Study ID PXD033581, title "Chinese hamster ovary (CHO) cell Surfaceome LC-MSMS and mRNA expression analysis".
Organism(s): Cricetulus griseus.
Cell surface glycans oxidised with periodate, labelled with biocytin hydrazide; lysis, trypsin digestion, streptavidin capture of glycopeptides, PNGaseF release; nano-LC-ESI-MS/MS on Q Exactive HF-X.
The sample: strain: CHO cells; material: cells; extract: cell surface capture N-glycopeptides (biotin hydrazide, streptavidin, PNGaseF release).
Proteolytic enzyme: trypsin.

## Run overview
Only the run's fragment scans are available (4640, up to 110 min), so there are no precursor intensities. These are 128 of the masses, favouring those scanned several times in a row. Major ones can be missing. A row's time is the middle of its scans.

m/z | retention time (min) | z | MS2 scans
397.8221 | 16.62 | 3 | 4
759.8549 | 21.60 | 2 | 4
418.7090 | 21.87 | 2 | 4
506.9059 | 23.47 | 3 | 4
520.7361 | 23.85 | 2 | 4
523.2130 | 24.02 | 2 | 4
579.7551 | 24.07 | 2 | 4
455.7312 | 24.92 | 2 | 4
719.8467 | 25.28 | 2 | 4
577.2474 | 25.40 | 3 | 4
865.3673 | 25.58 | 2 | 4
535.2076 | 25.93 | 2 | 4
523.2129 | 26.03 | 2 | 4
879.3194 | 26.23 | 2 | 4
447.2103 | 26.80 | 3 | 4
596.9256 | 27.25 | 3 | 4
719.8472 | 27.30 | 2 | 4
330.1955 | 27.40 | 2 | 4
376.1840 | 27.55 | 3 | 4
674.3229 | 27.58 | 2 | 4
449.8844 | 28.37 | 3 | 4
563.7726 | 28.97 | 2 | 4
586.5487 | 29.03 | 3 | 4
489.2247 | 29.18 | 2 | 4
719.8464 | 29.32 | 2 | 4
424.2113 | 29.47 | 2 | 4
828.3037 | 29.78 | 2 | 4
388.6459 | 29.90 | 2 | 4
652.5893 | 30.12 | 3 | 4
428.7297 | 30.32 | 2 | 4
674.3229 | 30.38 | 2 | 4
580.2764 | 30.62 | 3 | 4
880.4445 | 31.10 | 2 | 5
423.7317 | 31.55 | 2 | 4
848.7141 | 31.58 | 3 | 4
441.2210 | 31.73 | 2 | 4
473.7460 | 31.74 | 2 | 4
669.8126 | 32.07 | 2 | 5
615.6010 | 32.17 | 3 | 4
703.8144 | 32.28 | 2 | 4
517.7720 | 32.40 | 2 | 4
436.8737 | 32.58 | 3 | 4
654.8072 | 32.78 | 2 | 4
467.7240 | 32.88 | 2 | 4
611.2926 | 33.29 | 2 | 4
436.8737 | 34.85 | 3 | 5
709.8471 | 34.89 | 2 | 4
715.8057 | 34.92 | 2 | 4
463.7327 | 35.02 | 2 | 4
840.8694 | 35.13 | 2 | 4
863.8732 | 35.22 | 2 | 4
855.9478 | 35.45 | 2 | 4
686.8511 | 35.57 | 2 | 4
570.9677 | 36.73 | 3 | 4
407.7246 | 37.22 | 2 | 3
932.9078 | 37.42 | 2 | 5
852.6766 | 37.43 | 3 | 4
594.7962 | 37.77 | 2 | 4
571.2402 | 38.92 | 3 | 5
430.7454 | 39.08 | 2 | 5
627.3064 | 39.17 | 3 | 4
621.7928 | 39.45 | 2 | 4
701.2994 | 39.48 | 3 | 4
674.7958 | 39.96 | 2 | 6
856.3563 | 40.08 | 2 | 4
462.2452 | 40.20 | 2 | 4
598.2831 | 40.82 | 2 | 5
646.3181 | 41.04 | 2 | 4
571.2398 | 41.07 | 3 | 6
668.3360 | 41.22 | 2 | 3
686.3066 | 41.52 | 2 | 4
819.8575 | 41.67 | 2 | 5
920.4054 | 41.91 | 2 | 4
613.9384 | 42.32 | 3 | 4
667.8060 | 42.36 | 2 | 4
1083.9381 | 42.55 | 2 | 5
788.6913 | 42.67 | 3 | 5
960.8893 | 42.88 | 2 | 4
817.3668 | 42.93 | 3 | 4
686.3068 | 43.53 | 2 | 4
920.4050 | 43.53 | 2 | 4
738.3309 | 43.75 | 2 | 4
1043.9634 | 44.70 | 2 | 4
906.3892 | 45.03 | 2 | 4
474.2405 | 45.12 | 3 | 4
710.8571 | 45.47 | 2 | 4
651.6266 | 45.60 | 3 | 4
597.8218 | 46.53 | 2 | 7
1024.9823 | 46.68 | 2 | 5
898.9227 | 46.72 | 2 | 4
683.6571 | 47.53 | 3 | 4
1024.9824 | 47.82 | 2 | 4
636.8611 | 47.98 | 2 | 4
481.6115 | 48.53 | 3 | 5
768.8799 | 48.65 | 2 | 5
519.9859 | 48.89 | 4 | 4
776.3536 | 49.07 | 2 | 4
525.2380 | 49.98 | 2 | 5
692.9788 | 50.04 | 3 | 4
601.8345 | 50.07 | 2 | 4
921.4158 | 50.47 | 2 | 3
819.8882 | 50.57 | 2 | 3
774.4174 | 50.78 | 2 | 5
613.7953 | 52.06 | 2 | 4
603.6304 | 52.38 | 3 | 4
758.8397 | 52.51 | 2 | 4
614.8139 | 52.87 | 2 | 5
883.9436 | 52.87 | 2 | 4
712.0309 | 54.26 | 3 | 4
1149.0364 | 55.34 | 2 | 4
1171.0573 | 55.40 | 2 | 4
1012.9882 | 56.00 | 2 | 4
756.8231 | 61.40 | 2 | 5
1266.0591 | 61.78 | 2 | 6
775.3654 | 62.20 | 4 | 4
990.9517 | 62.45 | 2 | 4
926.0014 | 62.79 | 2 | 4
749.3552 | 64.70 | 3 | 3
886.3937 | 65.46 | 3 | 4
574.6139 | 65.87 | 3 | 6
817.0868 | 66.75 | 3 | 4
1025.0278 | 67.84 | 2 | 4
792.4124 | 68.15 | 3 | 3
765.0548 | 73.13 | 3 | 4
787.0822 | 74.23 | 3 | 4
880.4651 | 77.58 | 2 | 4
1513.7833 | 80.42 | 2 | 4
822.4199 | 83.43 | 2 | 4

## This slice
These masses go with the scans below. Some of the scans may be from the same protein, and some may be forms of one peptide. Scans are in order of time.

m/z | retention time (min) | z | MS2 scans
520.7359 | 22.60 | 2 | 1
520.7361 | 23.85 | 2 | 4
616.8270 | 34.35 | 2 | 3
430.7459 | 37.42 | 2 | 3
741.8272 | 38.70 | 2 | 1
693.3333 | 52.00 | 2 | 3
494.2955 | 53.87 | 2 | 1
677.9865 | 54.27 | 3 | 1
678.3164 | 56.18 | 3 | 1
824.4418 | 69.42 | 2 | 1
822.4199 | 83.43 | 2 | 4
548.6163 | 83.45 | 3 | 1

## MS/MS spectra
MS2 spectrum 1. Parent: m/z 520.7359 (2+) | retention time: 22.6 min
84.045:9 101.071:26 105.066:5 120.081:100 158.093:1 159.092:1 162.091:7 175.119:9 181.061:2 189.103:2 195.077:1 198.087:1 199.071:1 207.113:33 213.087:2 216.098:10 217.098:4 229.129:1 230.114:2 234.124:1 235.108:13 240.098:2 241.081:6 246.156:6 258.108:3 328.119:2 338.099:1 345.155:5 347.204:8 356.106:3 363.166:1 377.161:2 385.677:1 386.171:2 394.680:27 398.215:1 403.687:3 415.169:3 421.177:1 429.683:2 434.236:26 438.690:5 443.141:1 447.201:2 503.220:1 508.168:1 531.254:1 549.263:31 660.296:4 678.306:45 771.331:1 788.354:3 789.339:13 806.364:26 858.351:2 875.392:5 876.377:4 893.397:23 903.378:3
Fragment matches: 175.119 is y(1) +R; 246.156 is y(2) +A; 347.204 is y(3) +T; 434.236 is y(4) +S; 549.263 is y(5) +N[+0.9840]; 678.306 is y(6) +E; 806.364 is y(7) +Q; 403.687 is y(7)^2; 893.397 is y(8) +S; 447.201 is y(8)^2; 235.108 is b(2) +FS; 363.166 is b(3) +Q; 158.093 is y(1)-NH3; 229.129 is y(2)-NH3; 531.254 is y(5)-H2O; 660.296 is y(6)-H2O; 788.354 is y(7)-H2O; 789.339 is y(7)-NH3; 394.680 is y(7)-H2O^2; 875.392 is y(8)-H2O; 876.377 is y(8)-NH3; 438.690 is y(8)-NH3^2; 217.098 is b(2)-H2O; 345.155 is b(3)-H2O; 207.113 is a(2); 198.087 is int. SQ-H2O; 216.098 is int. SQ; 230.114 is int. QE-CO; 240.098 is int. QE-H2O; 258.108 is int. QE; 84.045 is E-H2O immonium; 101.071 is Q immonium; 120.081 is F immonium
Suggested sequence: FSQEN[+0.9840]STAR - high

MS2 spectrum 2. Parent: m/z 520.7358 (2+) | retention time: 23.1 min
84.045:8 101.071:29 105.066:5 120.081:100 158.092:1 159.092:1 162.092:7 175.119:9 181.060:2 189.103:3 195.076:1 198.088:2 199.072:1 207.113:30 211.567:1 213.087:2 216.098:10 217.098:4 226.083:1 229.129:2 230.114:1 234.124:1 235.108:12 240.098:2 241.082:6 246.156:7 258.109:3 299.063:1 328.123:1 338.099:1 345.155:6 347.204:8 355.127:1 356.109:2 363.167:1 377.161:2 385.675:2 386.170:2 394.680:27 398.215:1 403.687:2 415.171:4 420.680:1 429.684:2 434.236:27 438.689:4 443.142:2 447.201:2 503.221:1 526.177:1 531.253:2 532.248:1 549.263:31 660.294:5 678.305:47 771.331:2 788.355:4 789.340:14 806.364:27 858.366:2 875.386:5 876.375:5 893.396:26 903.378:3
The same precursor as scan 1. Shared peaks include scan 1's y(3), y(4), y(5), y(6), y(7), y(7)^2, y(8) and y(8)^2.
Fragment matches: 175.119 is y(1) +R; 246.156 is y(2) +A; 347.204 is y(3) +T; 434.236 is y(4) +S; 549.263 is y(5) +N[+0.9840]; 678.305 is y(6) +E; 806.364 is y(7) +Q; 403.687 is y(7)^2; 893.396 is y(8) +S; 447.201 is y(8)^2; 235.108 is b(2) +FS; 363.167 is b(3) +Q; 158.092 is y(1)-NH3; 229.129 is y(2)-NH3; 531.253 is y(5)-H2O; 660.294 is y(6)-H2O; 788.355 is y(7)-H2O; 789.340 is y(7)-NH3; 394.680 is y(7)-H2O^2; 875.386 is y(8)-H2O; 876.375 is y(8)-NH3; 438.689 is y(8)-NH3^2; 217.098 is b(2)-H2O; 345.155 is b(3)-H2O; 207.113 is a(2); 198.088 is int. SQ-H2O; 216.098 is int. SQ; 230.114 is int. QE-CO; 240.098 is int. QE-H2O; 258.109 is int. QE; 84.045 is E-H2O immonium; 101.071 is Q immonium; 120.081 is F immonium
Suggested sequence: FSQEN[+0.9840]STAR - high

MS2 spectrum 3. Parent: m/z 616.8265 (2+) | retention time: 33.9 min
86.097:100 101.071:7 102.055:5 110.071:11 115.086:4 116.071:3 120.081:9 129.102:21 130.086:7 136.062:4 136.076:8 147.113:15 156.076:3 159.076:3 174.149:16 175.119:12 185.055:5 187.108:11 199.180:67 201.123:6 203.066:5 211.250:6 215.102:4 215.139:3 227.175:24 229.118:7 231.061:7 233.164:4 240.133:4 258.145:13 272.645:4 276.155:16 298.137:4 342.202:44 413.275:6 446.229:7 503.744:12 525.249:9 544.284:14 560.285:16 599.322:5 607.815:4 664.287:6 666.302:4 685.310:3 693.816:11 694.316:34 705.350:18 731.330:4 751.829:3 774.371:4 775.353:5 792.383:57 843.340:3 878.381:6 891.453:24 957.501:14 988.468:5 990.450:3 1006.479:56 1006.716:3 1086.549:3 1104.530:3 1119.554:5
Fragment matches: 147.113 is y(1) +K; 276.155 is y(2) +E; 705.350 is y(6); 792.383 is y(7) +S; 891.453 is y(8) +V; 446.229 is y(8)^2; 1006.479 is y(9) +N[+0.9840]; 503.744 is y(9)^2; 1119.554 is y(10) +L; 560.285 is y(10)^2; 227.175 is b(2) +LL; 342.202 is b(3) +N[+0.9840]; 957.501 is b(9); 1086.549 is b(10) +E; 129.102 is y(1)-H2O; 130.086 is y(1)-NH3; 258.145 is y(2)-H2O; 774.371 is y(7)-H2O; 775.353 is y(7)-NH3; 988.468 is y(9)-H2O; 199.180 is a(2); 607.815 is precursor-H2O^2; 159.076 is int. GT; 187.108 is int. VS; 201.123 is int. LN[+0.9840]-CO; 215.102 is int. N[+0.9840]V; 229.118 is int. LN[+0.9840]; 86.097 is L/I immonium; 102.055 is E immonium
Suggested sequence: LLN[+0.9840]VSGTRDEK - high

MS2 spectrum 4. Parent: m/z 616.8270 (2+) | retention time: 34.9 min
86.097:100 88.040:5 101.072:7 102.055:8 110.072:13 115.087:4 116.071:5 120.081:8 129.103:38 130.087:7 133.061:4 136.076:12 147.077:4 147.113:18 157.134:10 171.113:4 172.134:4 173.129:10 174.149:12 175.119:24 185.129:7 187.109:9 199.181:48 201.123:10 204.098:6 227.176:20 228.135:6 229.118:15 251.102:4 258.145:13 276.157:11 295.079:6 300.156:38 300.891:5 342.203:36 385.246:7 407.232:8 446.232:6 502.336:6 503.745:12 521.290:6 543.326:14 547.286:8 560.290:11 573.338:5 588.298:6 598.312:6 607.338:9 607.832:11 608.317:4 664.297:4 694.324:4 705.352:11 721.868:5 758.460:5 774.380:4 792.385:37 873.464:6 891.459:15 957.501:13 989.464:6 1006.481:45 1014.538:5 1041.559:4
Same precursor as scan 3. Shared peaks include scan 3's y(2), y(6), y(7), y(8), y(8)^2, y(9), y(9)^2 and y(10)^2.
Fragment matches: 147.113 is y(1) +K; 276.157 is y(2) +E; 547.286 is y(4) +RD; 705.352 is y(6) +GT; 792.385 is y(7) +S; 891.459 is y(8) +V; 446.232 is y(8)^2; 1006.481 is y(9) +N[+0.9840]; 503.745 is y(9)^2; 560.290 is y(10)^2 +L; 227.176 is b(2) +LL; 342.203 is b(3) +N[+0.9840]; 957.501 is b(9); 129.103 is y(1)-H2O; 130.087 is y(1)-NH3; 258.145 is y(2)-H2O; 774.380 is y(7)-H2O; 989.464 is y(9)-NH3; 199.181 is a(2); 607.832 is precursor-H2O^2; 608.317 is precursor-NH3^2; 187.109 is int. VS; 201.123 is int. LN[+0.9840]-CO; 229.118 is int. LN[+0.9840]; 86.097 is L/I immonium; 88.040 is D immonium; 102.055 is E immonium
Suggested sequence: LLN[+0.9840]VSGTRDEK - high

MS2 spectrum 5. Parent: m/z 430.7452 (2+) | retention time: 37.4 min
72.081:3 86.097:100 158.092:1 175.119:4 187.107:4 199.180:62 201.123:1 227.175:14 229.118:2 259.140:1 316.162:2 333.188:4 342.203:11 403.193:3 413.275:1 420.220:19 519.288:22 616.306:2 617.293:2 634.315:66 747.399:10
Against scan 3, this peptide measures about 372.16 Da lighter. Recurring here: that scan's b(2) and b(3). Shifted by that mass: scan 3's y(6) to 333.188 (y(3) here), y(7) to 420.220 (y(4) here), y(8) to 519.288 (y(5) here), y(9) to 634.315 (y(6) here), y(10) to 747.399 (y(7) here).
Fragment matches: 175.119 is y(1) +R; 333.188 is y(3) +GT; 420.220 is y(4) +S; 519.288 is y(5) +V; 634.315 is y(6) +N[+0.9840]; 747.399 is y(7) +L; 227.175 is b(2) +LL; 342.203 is b(3) +N[+0.9840]; 158.092 is y(1)-NH3; 259.140 is y(2)-NH3; 316.162 is y(3)-NH3; 403.193 is y(4)-NH3; 616.306 is y(6)-H2O; 617.293 is y(6)-NH3; 199.180 is a(2); 187.107 is int. VS; 201.123 is int. LN[+0.9840]-CO; 229.118 is int. LN[+0.9840]; 72.081 is V immonium; 86.097 is L/I immonium
Suggested sequence: LLN[+0.9840]VSGTR - high

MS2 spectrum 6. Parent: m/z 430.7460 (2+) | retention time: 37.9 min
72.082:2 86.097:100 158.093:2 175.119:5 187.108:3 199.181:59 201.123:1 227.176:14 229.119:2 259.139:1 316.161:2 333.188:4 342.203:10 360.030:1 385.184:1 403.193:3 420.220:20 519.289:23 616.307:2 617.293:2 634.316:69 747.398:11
The same precursor as scan 5. Shared peaks include scan 5's b(2), b(3), y(1), y(3), y(4), y(5), y(6) and y(7).
Fragment matches: 175.119 is y(1) +R; 333.188 is y(3) +GT; 420.220 is y(4) +S; 519.289 is y(5) +V; 634.316 is y(6) +N[+0.9840]; 747.398 is y(7) +L; 227.176 is b(2) +LL; 342.203 is b(3) +N[+0.9840]; 158.093 is y(1)-NH3; 259.139 is y(2)-NH3; 316.161 is y(3)-NH3; 403.193 is y(4)-NH3; 616.307 is y(6)-H2O; 617.293 is y(6)-NH3; 199.181 is a(2); 187.108 is int. VS; 201.123 is int. LN[+0.9840]-CO; 229.119 is int. LN[+0.9840]; 72.082 is V immonium; 86.097 is L/I immonium
Suggested sequence: LLN[+0.9840]VSGTR - high

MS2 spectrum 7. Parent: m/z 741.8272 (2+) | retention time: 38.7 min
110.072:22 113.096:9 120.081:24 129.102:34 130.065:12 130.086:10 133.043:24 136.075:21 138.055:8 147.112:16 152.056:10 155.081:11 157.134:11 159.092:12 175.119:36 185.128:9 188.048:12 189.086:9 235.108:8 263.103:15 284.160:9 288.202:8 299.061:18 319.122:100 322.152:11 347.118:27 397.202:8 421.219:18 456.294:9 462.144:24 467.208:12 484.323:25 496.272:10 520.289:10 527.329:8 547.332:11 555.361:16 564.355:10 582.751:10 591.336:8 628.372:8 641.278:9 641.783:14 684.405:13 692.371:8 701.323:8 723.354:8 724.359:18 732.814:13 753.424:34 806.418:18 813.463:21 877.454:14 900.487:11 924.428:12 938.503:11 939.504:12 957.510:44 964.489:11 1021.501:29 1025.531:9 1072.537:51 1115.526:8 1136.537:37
Fragment matches: 175.119 is y(1) +R; 322.152 is y(2) +M[+15.9949]; 421.219 is y(3) +V; 520.289 is y(4) +V; 591.336 is y(5) +A; 692.371 is y(6) +T; 806.418 is y(7) +N; 877.454 is y(8) +A; 964.489 is y(9) +S; 1021.501 is y(10) +G; 462.144 is b(3) +C[+58.0055]WN; 456.294 is y(4)-CH4SO; 527.329 is y(5)-CH4SO; 628.372 is y(6)-CH4SO; 900.487 is y(9)-CH4SO; 957.510 is y(10)-CH4SO; 732.814 is precursor-H2O^2; 159.092 is W immonium
Suggested sequence: C[+58.0055]WNGSANTAVVM[+15.9949]R - fairly high

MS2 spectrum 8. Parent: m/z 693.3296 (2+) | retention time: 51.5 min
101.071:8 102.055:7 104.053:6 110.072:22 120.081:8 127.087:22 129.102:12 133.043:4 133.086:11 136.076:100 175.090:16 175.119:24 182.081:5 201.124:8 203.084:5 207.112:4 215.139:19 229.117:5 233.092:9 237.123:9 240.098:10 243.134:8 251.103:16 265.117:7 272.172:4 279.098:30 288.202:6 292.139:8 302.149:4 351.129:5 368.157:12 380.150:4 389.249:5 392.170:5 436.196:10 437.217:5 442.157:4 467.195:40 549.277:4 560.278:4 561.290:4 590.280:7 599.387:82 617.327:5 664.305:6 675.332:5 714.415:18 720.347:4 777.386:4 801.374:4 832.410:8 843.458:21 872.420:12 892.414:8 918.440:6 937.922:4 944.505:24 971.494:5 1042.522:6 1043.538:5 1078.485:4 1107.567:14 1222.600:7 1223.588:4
Fragment matches: 175.119 is y(1) +R; 288.202 is y(2) +L; 599.387 is y(5) +PTI; 714.415 is y(6) +D; 843.458 is y(7) +E; 944.505 is y(8) +T; 1107.567 is y(9) +Y; 1222.600 is y(10) +N[+0.9840]; 279.098 is b(2) +YN[+0.9840]; 442.157 is b(3) +Y; 251.103 is a(2); 215.139 is int. TI; 237.123 is int. YT-CO; 265.117 is int. YT; 102.055 is E immonium; 136.076 is Y immonium
Suggested sequence: YN[+0.9840]YTEDPTILR - high

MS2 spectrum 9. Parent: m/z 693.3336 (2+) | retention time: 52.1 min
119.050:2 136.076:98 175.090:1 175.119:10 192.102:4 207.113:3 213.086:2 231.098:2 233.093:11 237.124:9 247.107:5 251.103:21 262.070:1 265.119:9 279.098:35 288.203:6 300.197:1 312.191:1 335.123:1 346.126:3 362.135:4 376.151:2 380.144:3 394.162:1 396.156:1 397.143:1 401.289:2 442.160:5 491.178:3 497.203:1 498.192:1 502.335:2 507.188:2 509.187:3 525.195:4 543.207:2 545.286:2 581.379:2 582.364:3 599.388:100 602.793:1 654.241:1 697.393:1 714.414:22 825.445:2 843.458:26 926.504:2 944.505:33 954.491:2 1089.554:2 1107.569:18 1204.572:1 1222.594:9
The same precursor as scan 8. Shared peaks include scan 8's y(1), y(2), y(5), y(6), y(7), y(8), y(9) and y(10).
Fragment matches: 175.119 is y(1) +R; 288.203 is y(2) +L; 401.289 is y(3) +I; 502.335 is y(4) +T; 599.388 is y(5) +P; 300.197 is y(5)^2; 714.414 is y(6) +D; 843.458 is y(7) +E; 944.505 is y(8) +T; 1107.569 is y(9) +Y; 1222.594 is y(10) +N[+0.9840]; 279.098 is b(2) +YN[+0.9840]; 442.160 is b(3) +Y; 543.207 is b(4) +T; 581.379 is y(5)-H2O; 582.364 is y(5)-NH3; 697.393 is y(6)-NH3; 825.445 is y(7)-H2O; 1089.554 is y(9)-H2O; 545.286 is y(9)-H2O^2; 602.793 is y(10)-H2O^2; 262.070 is b(2)-NH3; 525.195 is b(4)-H2O; 654.241 is b(5)-H2O; 251.103 is a(2); 213.086 is int. DP; 231.098 is int. TE; 237.124 is int. YT-CO; 247.107 is int. YT-H2O; 265.119 is int. YT; 312.191 is int. PTI; 346.126 is int. TED; 362.135 is int. N[+0.9840]YT-H2O; 376.151 is int. YTE-H2O; 380.144 is int. N[+0.9840]YT; 394.162 is int. YTE; 509.187 is int. N[+0.9840]YTE; 136.076 is Y immonium
Suggested sequence: YN[+0.9840]YTEDPTILR - high

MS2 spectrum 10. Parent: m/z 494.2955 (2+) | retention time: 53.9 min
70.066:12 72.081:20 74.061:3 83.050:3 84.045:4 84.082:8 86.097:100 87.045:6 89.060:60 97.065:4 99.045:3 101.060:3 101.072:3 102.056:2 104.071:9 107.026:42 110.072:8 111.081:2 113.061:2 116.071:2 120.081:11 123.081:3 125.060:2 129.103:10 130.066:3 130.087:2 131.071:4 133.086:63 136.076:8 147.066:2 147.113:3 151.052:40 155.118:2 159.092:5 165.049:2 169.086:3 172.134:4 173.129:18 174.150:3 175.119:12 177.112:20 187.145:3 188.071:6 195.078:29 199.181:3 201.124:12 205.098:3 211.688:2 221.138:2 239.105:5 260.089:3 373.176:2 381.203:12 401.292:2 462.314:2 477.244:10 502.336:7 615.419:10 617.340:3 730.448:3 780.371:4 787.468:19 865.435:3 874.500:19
Fragment matches: 175.119 is y(1) +R; 401.292 is y(3) +LL; 502.336 is y(4) +T; 615.419 is y(5) +L; 730.448 is y(6) +N[+0.9840]; 787.468 is y(7) +G; 874.500 is y(8) +S; 201.124 is b(2) +LS; 373.176 is b(4) +GN[+0.9840]; 173.129 is a(2); 260.089 is int. SGN[+0.9840]; 74.061 is T immonium; 86.097 is L/I immonium
Suggested sequence: LSGN[+0.9840]LTLLR - high

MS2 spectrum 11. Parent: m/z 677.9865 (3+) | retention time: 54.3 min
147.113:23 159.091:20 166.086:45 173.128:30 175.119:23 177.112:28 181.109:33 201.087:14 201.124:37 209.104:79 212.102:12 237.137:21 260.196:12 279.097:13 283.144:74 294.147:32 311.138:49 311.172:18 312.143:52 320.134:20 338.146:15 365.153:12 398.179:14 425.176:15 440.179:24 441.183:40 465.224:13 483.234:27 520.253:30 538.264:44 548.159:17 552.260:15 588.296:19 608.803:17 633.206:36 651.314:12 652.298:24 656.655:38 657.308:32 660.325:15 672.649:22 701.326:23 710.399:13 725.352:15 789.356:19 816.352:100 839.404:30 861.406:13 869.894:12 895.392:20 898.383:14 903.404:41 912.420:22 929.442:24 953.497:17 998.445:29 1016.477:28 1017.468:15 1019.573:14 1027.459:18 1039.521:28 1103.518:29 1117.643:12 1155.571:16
Fragment matches: 147.113 is y(1) +K; 294.147 is y(2) +M[+15.9949]; 212.102 is y(3)^2 +E; 652.298 is y(5) +TQ; 789.356 is y(6) +H; 903.404 is y(7) +N; 1103.518 is y(9) +SI; 552.260 is y(9)^2; 608.803 is y(10)^2 +I; 912.420 is y(15)^2; 209.104 is b(2) +HA; 338.146 is b(3) +E; 425.176 is b(4) +S; 538.264 is b(5) +I; 701.326 is b(6) +Y; 816.352 is b(7) +N[+0.9840]; 929.442 is b(8) +I; 465.224 is b(8)^2; 1016.477 is b(9) +S; 869.894 is b(15)^2; 588.296 is y(5)-CH4SO; 1039.521 is y(9)-CH4SO; 657.308 is y(11)-H2O^2; 839.404 is y(14)-NH3^2; 320.134 is b(3)-H2O; 520.253 is b(5)-H2O; 998.445 is b(9)-H2O; 861.406 is b(15)-NH3^2; 181.109 is a(2); 656.655 is precursor-CH4SO^3; 173.128 is int. SI-CO; 201.087 is int. AE; 201.124 is int. SI; 279.097 is int. YN[+0.9840]
Suggested sequence: HAESIYN[+0.9840]ISINHTQEM[+15.9949]K - high

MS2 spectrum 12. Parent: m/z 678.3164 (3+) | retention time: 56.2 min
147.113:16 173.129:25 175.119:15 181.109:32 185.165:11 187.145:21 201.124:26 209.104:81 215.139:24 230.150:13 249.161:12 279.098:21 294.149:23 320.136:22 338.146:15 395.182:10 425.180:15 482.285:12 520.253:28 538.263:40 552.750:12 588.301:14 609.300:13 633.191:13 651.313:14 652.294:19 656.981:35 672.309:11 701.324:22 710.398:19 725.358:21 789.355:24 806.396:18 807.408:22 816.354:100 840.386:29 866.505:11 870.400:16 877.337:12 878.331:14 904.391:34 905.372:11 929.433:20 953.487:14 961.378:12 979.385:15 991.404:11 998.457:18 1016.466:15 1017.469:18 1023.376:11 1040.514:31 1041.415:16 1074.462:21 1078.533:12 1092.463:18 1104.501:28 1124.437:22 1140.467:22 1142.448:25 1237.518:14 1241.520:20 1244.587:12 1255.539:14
Against scan 11, this peptide measures about 0.99 Da heavier. The peaks in common include that scan's b(6), b(7), b(8), b(9), y(1), y(2), y(5) and y(6). Moved by the same mass, divided by the ion's charge: that scan's b(15)^2 to 870.400, y(7) to 904.391, y(9) to 1104.501, y(9)^2 to 552.750, y(10)^2 to 609.300.
Fragment matches: 147.113 is y(1) +K; 294.149 is y(2) +M[+15.9949]; 652.294 is y(5) +TQE; 789.355 is y(6) +H; 395.182 is y(6)^2; 904.391 is y(7) +N[+0.9840]; 1017.469 is y(8) +I; 1104.501 is y(9) +S; 552.750 is y(9)^2; 609.300 is y(10)^2 +I; 209.104 is b(2) +HA; 338.146 is b(3) +E; 425.180 is b(4) +S; 538.263 is b(5) +I; 701.324 is b(6) +Y; 816.354 is b(7) +N[+0.9840]; 929.433 is b(8) +I; 1016.466 is b(9) +S; 1244.587 is b(11) +IN[+0.9840]; 870.400 is b(15)^2; 230.150 is y(2)-CH4SO; 588.301 is y(5)-CH4SO; 725.358 is y(6)-CH4SO; 840.386 is y(7)-CH4SO; 320.136 is b(3)-H2O; 520.253 is b(5)-H2O; 998.457 is b(9)-H2O; 181.109 is a(2); 656.981 is precursor-CH4SO^3; 672.309 is precursor-H2O^3; 173.129 is int. SI-CO; 201.124 is int. SI; 279.098 is int. YN[+0.9840]
Suggested sequence: HAESIYN[+0.9840]ISIN[+0.9840]HTQEM[+15.9949]K - high

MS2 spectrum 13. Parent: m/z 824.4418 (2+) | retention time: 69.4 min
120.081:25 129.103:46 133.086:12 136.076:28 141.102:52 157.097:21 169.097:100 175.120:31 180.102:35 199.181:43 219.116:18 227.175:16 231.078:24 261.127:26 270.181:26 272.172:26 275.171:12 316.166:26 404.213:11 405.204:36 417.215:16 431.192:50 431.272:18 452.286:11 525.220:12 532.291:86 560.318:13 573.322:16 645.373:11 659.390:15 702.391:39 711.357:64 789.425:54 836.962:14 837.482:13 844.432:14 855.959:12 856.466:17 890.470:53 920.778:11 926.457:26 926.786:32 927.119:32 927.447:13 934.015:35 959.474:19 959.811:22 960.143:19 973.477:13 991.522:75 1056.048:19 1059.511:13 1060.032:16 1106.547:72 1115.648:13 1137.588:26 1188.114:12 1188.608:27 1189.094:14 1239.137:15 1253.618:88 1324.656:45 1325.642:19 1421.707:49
Fragment matches: 175.120 is y(1) +R; 272.172 is y(2) +P; 532.291 is y(4) +PY; 645.373 is y(5) +L; 702.391 is y(6) +G; 789.425 is y(7) +S; 890.470 is y(8) +T; 991.522 is y(9) +T; 1106.547 is y(10) +N[+0.9840]; 1253.618 is y(11) +F; 1324.656 is y(12) +A; 1421.707 is y(13) +P; 711.357 is y(13)^2; 227.175 is b(2) +LL; 199.181 is a(2); 141.102 is int. PA-CO; 169.097 is int. PA; 316.166 is int. PAF; 431.192 is int. PAFN[+0.9840]; 120.081 is F immonium; 136.076 is Y immonium
Suggested sequence: LLPAFN[+0.9840]TTSGLPYPR - high

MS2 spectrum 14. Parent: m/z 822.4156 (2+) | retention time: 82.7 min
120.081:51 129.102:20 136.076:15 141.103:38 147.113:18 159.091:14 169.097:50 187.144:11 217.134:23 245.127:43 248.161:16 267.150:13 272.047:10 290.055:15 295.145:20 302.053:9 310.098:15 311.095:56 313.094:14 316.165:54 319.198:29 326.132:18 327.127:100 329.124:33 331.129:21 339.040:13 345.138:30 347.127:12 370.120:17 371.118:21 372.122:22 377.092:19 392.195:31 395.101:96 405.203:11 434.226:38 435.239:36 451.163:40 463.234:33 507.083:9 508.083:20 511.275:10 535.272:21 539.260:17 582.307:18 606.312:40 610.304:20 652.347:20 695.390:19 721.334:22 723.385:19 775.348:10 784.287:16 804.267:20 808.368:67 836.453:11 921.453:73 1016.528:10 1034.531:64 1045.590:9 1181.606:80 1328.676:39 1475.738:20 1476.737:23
Fragment matches: 147.113 is y(1) +K; 248.161 is y(2) +T; 319.198 is y(3) +A; 434.226 is y(4) +D; 535.272 is y(5) +T; 606.312 is y(6) +A; 721.334 is y(7) +N[+0.9840]; 808.368 is y(8) +S; 921.453 is y(9) +L; 1034.531 is y(10) +L; 1181.606 is y(11) +F; 1328.676 is y(12) +F; 1475.738 is y(13) +F; 169.097 is b(2) +AP; 316.165 is b(3) +F; 463.234 is b(4) +F; 610.304 is b(5) +F; 723.385 is b(6) +L; 129.102 is y(1)-H2O; 1016.528 is y(10)-H2O; 582.307 is y(11)-H2O^2; 141.103 is a(2); 435.239 is a(4); 695.390 is a(6); 217.134 is int. PF-CO; 245.127 is int. PF; 267.150 is int. FF-CO; 295.145 is int. FF; 392.195 is int. PFF; 652.347 is int. PFFFL; 120.081 is F immonium; 1476.737 is y(13) M+1
Suggested sequence: APFFFLLSN[+0.9840]ATDATK - high

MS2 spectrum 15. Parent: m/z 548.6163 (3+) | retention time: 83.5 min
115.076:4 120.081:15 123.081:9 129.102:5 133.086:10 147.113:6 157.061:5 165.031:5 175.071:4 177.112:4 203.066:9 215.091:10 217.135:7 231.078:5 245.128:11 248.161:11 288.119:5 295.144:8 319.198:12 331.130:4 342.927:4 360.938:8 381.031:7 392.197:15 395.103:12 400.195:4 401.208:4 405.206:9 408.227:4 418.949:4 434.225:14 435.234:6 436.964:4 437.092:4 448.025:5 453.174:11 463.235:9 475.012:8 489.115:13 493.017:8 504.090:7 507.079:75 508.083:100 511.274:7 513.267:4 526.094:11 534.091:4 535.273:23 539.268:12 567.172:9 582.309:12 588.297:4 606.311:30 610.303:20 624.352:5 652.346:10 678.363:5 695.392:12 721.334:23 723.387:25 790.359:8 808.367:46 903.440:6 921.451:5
Same neutral mass as scan 14, at another charge. The peaks in common include that scan's y(2), y(3), y(4), y(5), y(6), y(7), y(8) and y(9).
Fragment matches: 147.113 is y(1) +K; 248.161 is y(2) +T; 319.198 is y(3) +A; 434.225 is y(4) +D; 535.273 is y(5) +T; 606.311 is y(6) +A; 721.334 is y(7) +N[+0.9840]; 808.367 is y(8) +S; 921.451 is y(9) +L; 463.235 is b(4); 610.303 is b(5) +F; 723.387 is b(6) +L; 129.102 is y(1)-H2O; 588.297 is y(6)-H2O; 295.144 is y(6)-NH3^2; 790.359 is y(8)-H2O; 903.440 is y(9)-H2O; 582.309 is a(5); 695.392 is a(6); 288.119 is int. N[+0.9840]AT; 392.197 is int. PFF; 408.227 is int. FFL; 539.268 is int. PFFF; 652.346 is int. PFFFL; 120.081 is F immonium
Suggested sequence: APFFFLLSN[+0.9840]ATDATK - high

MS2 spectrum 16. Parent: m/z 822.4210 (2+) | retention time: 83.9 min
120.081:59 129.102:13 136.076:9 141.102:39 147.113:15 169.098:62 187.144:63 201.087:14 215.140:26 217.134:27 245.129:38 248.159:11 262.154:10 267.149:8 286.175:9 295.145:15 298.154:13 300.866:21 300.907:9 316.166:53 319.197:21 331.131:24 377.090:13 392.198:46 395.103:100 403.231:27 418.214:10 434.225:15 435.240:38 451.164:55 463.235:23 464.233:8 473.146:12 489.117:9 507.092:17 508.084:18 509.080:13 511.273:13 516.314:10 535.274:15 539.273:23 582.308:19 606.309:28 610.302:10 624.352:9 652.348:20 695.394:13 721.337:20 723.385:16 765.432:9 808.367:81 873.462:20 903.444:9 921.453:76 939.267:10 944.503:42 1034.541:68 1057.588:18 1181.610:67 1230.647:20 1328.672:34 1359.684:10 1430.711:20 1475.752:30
Same neutral mass as scan 15, at another charge and at about the same time. Shared peaks include scan 15's y(2), y(3), y(4), y(5), y(6), y(7), y(8) and y(9).
Fragment matches: 147.113 is y(1) +K; 248.159 is y(2) +T; 319.197 is y(3) +A; 434.225 is y(4) +D; 535.274 is y(5) +T; 606.309 is y(6) +A; 721.337 is y(7) +N[+0.9840]; 808.367 is y(8) +S; 921.453 is y(9) +L; 1034.541 is y(10) +L; 1181.610 is y(11) +F; 1328.672 is y(12) +F; 1475.752 is y(13) +F; 169.098 is b(2) +AP; 316.166 is b(3) +F; 463.235 is b(4) +F; 610.302 is b(5) +F; 723.385 is b(6) +L; 129.102 is y(1)-H2O; 903.444 is y(9)-H2O; 582.308 is y(11)-H2O^2; 298.154 is b(3)-H2O; 141.102 is a(2); 435.240 is a(4); 695.394 is a(6); 217.134 is int. PF-CO; 245.129 is int. PF; 267.149 is int. FF-CO; 295.145 is int. FF; 392.198 is int. PFF; 652.348 is int. PFFFL; 765.432 is int. PFFFLL; 120.081 is F immonium
Suggested sequence: APFFFLLSN[+0.9840]ATDATK - high

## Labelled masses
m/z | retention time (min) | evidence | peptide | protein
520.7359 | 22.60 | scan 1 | FSQEN[+0.9840]STAR | Uncharacterized protein LOC118238197 (A0A9J7K0H3)
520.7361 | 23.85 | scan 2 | FSQEN[+0.9840]STAR | Uncharacterized protein LOC118238197 (A0A9J7K0H3)
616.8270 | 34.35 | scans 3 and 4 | LLN[+0.9840]VSGTRDEK | Uncharacterized protein LOC118238197 (A0A9J7K0H3)
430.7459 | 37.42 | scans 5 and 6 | LLN[+0.9840]VSGTR | Uncharacterized protein LOC118238197 (A0A9J7K0H3)
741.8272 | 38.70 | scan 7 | C[+58.0055]WNGSANTAVVM[+15.9949]R | Uncharacterized protein LOC118238197 (A0A9J7K0H3)
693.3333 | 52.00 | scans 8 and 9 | YN[+0.9840]YTEDPTILR | Plxna1
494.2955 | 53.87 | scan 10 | LSGN[+0.9840]LTLLR | Plxna1
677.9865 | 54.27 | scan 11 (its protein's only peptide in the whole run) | HAESIYN[+0.9840]ISINHTQEM[+15.9949]K | Olfactory receptor 6F1-like protein (A0A061IFB9) (rests on one peptide)
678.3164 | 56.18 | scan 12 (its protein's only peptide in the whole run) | HAESIYN[+0.9840]ISIN[+0.9840]HTQEM[+15.9949]K | Olfactory receptor 6F1-like protein (A0A061IFB9) (rests on one peptide)
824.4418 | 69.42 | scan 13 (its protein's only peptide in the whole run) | LLPAFN[+0.9840]TTSGLPYPR | Edem3 (rests on one peptide)
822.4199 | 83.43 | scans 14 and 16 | APFFFLLSN[+0.9840]ATDATK | Uncharacterized protein LOC118238197 (A0A9J7K0H3)
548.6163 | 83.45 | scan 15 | APFFFLLSN[+0.9840]ATDATK | Uncharacterized protein LOC118238197 (A0A9J7K0H3)

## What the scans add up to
- Scans 1, 2, 3, 4, 5, 6, 7, 14, 15 and 16: 5 peptides of Uncharacterized protein LOC118238197 (LOC118238197, A0A9J7K0H3). These scans cover residues 160-168, 258-268, 295-309 and 326-338 of its 583 residues.
- Scans 8, 9 and 10: 2 peptides of Plexin-A1 (Plxna1, A0A9J7GHU8). These scans cover residues 90-98 and 1058-1068 of its 1912 residues.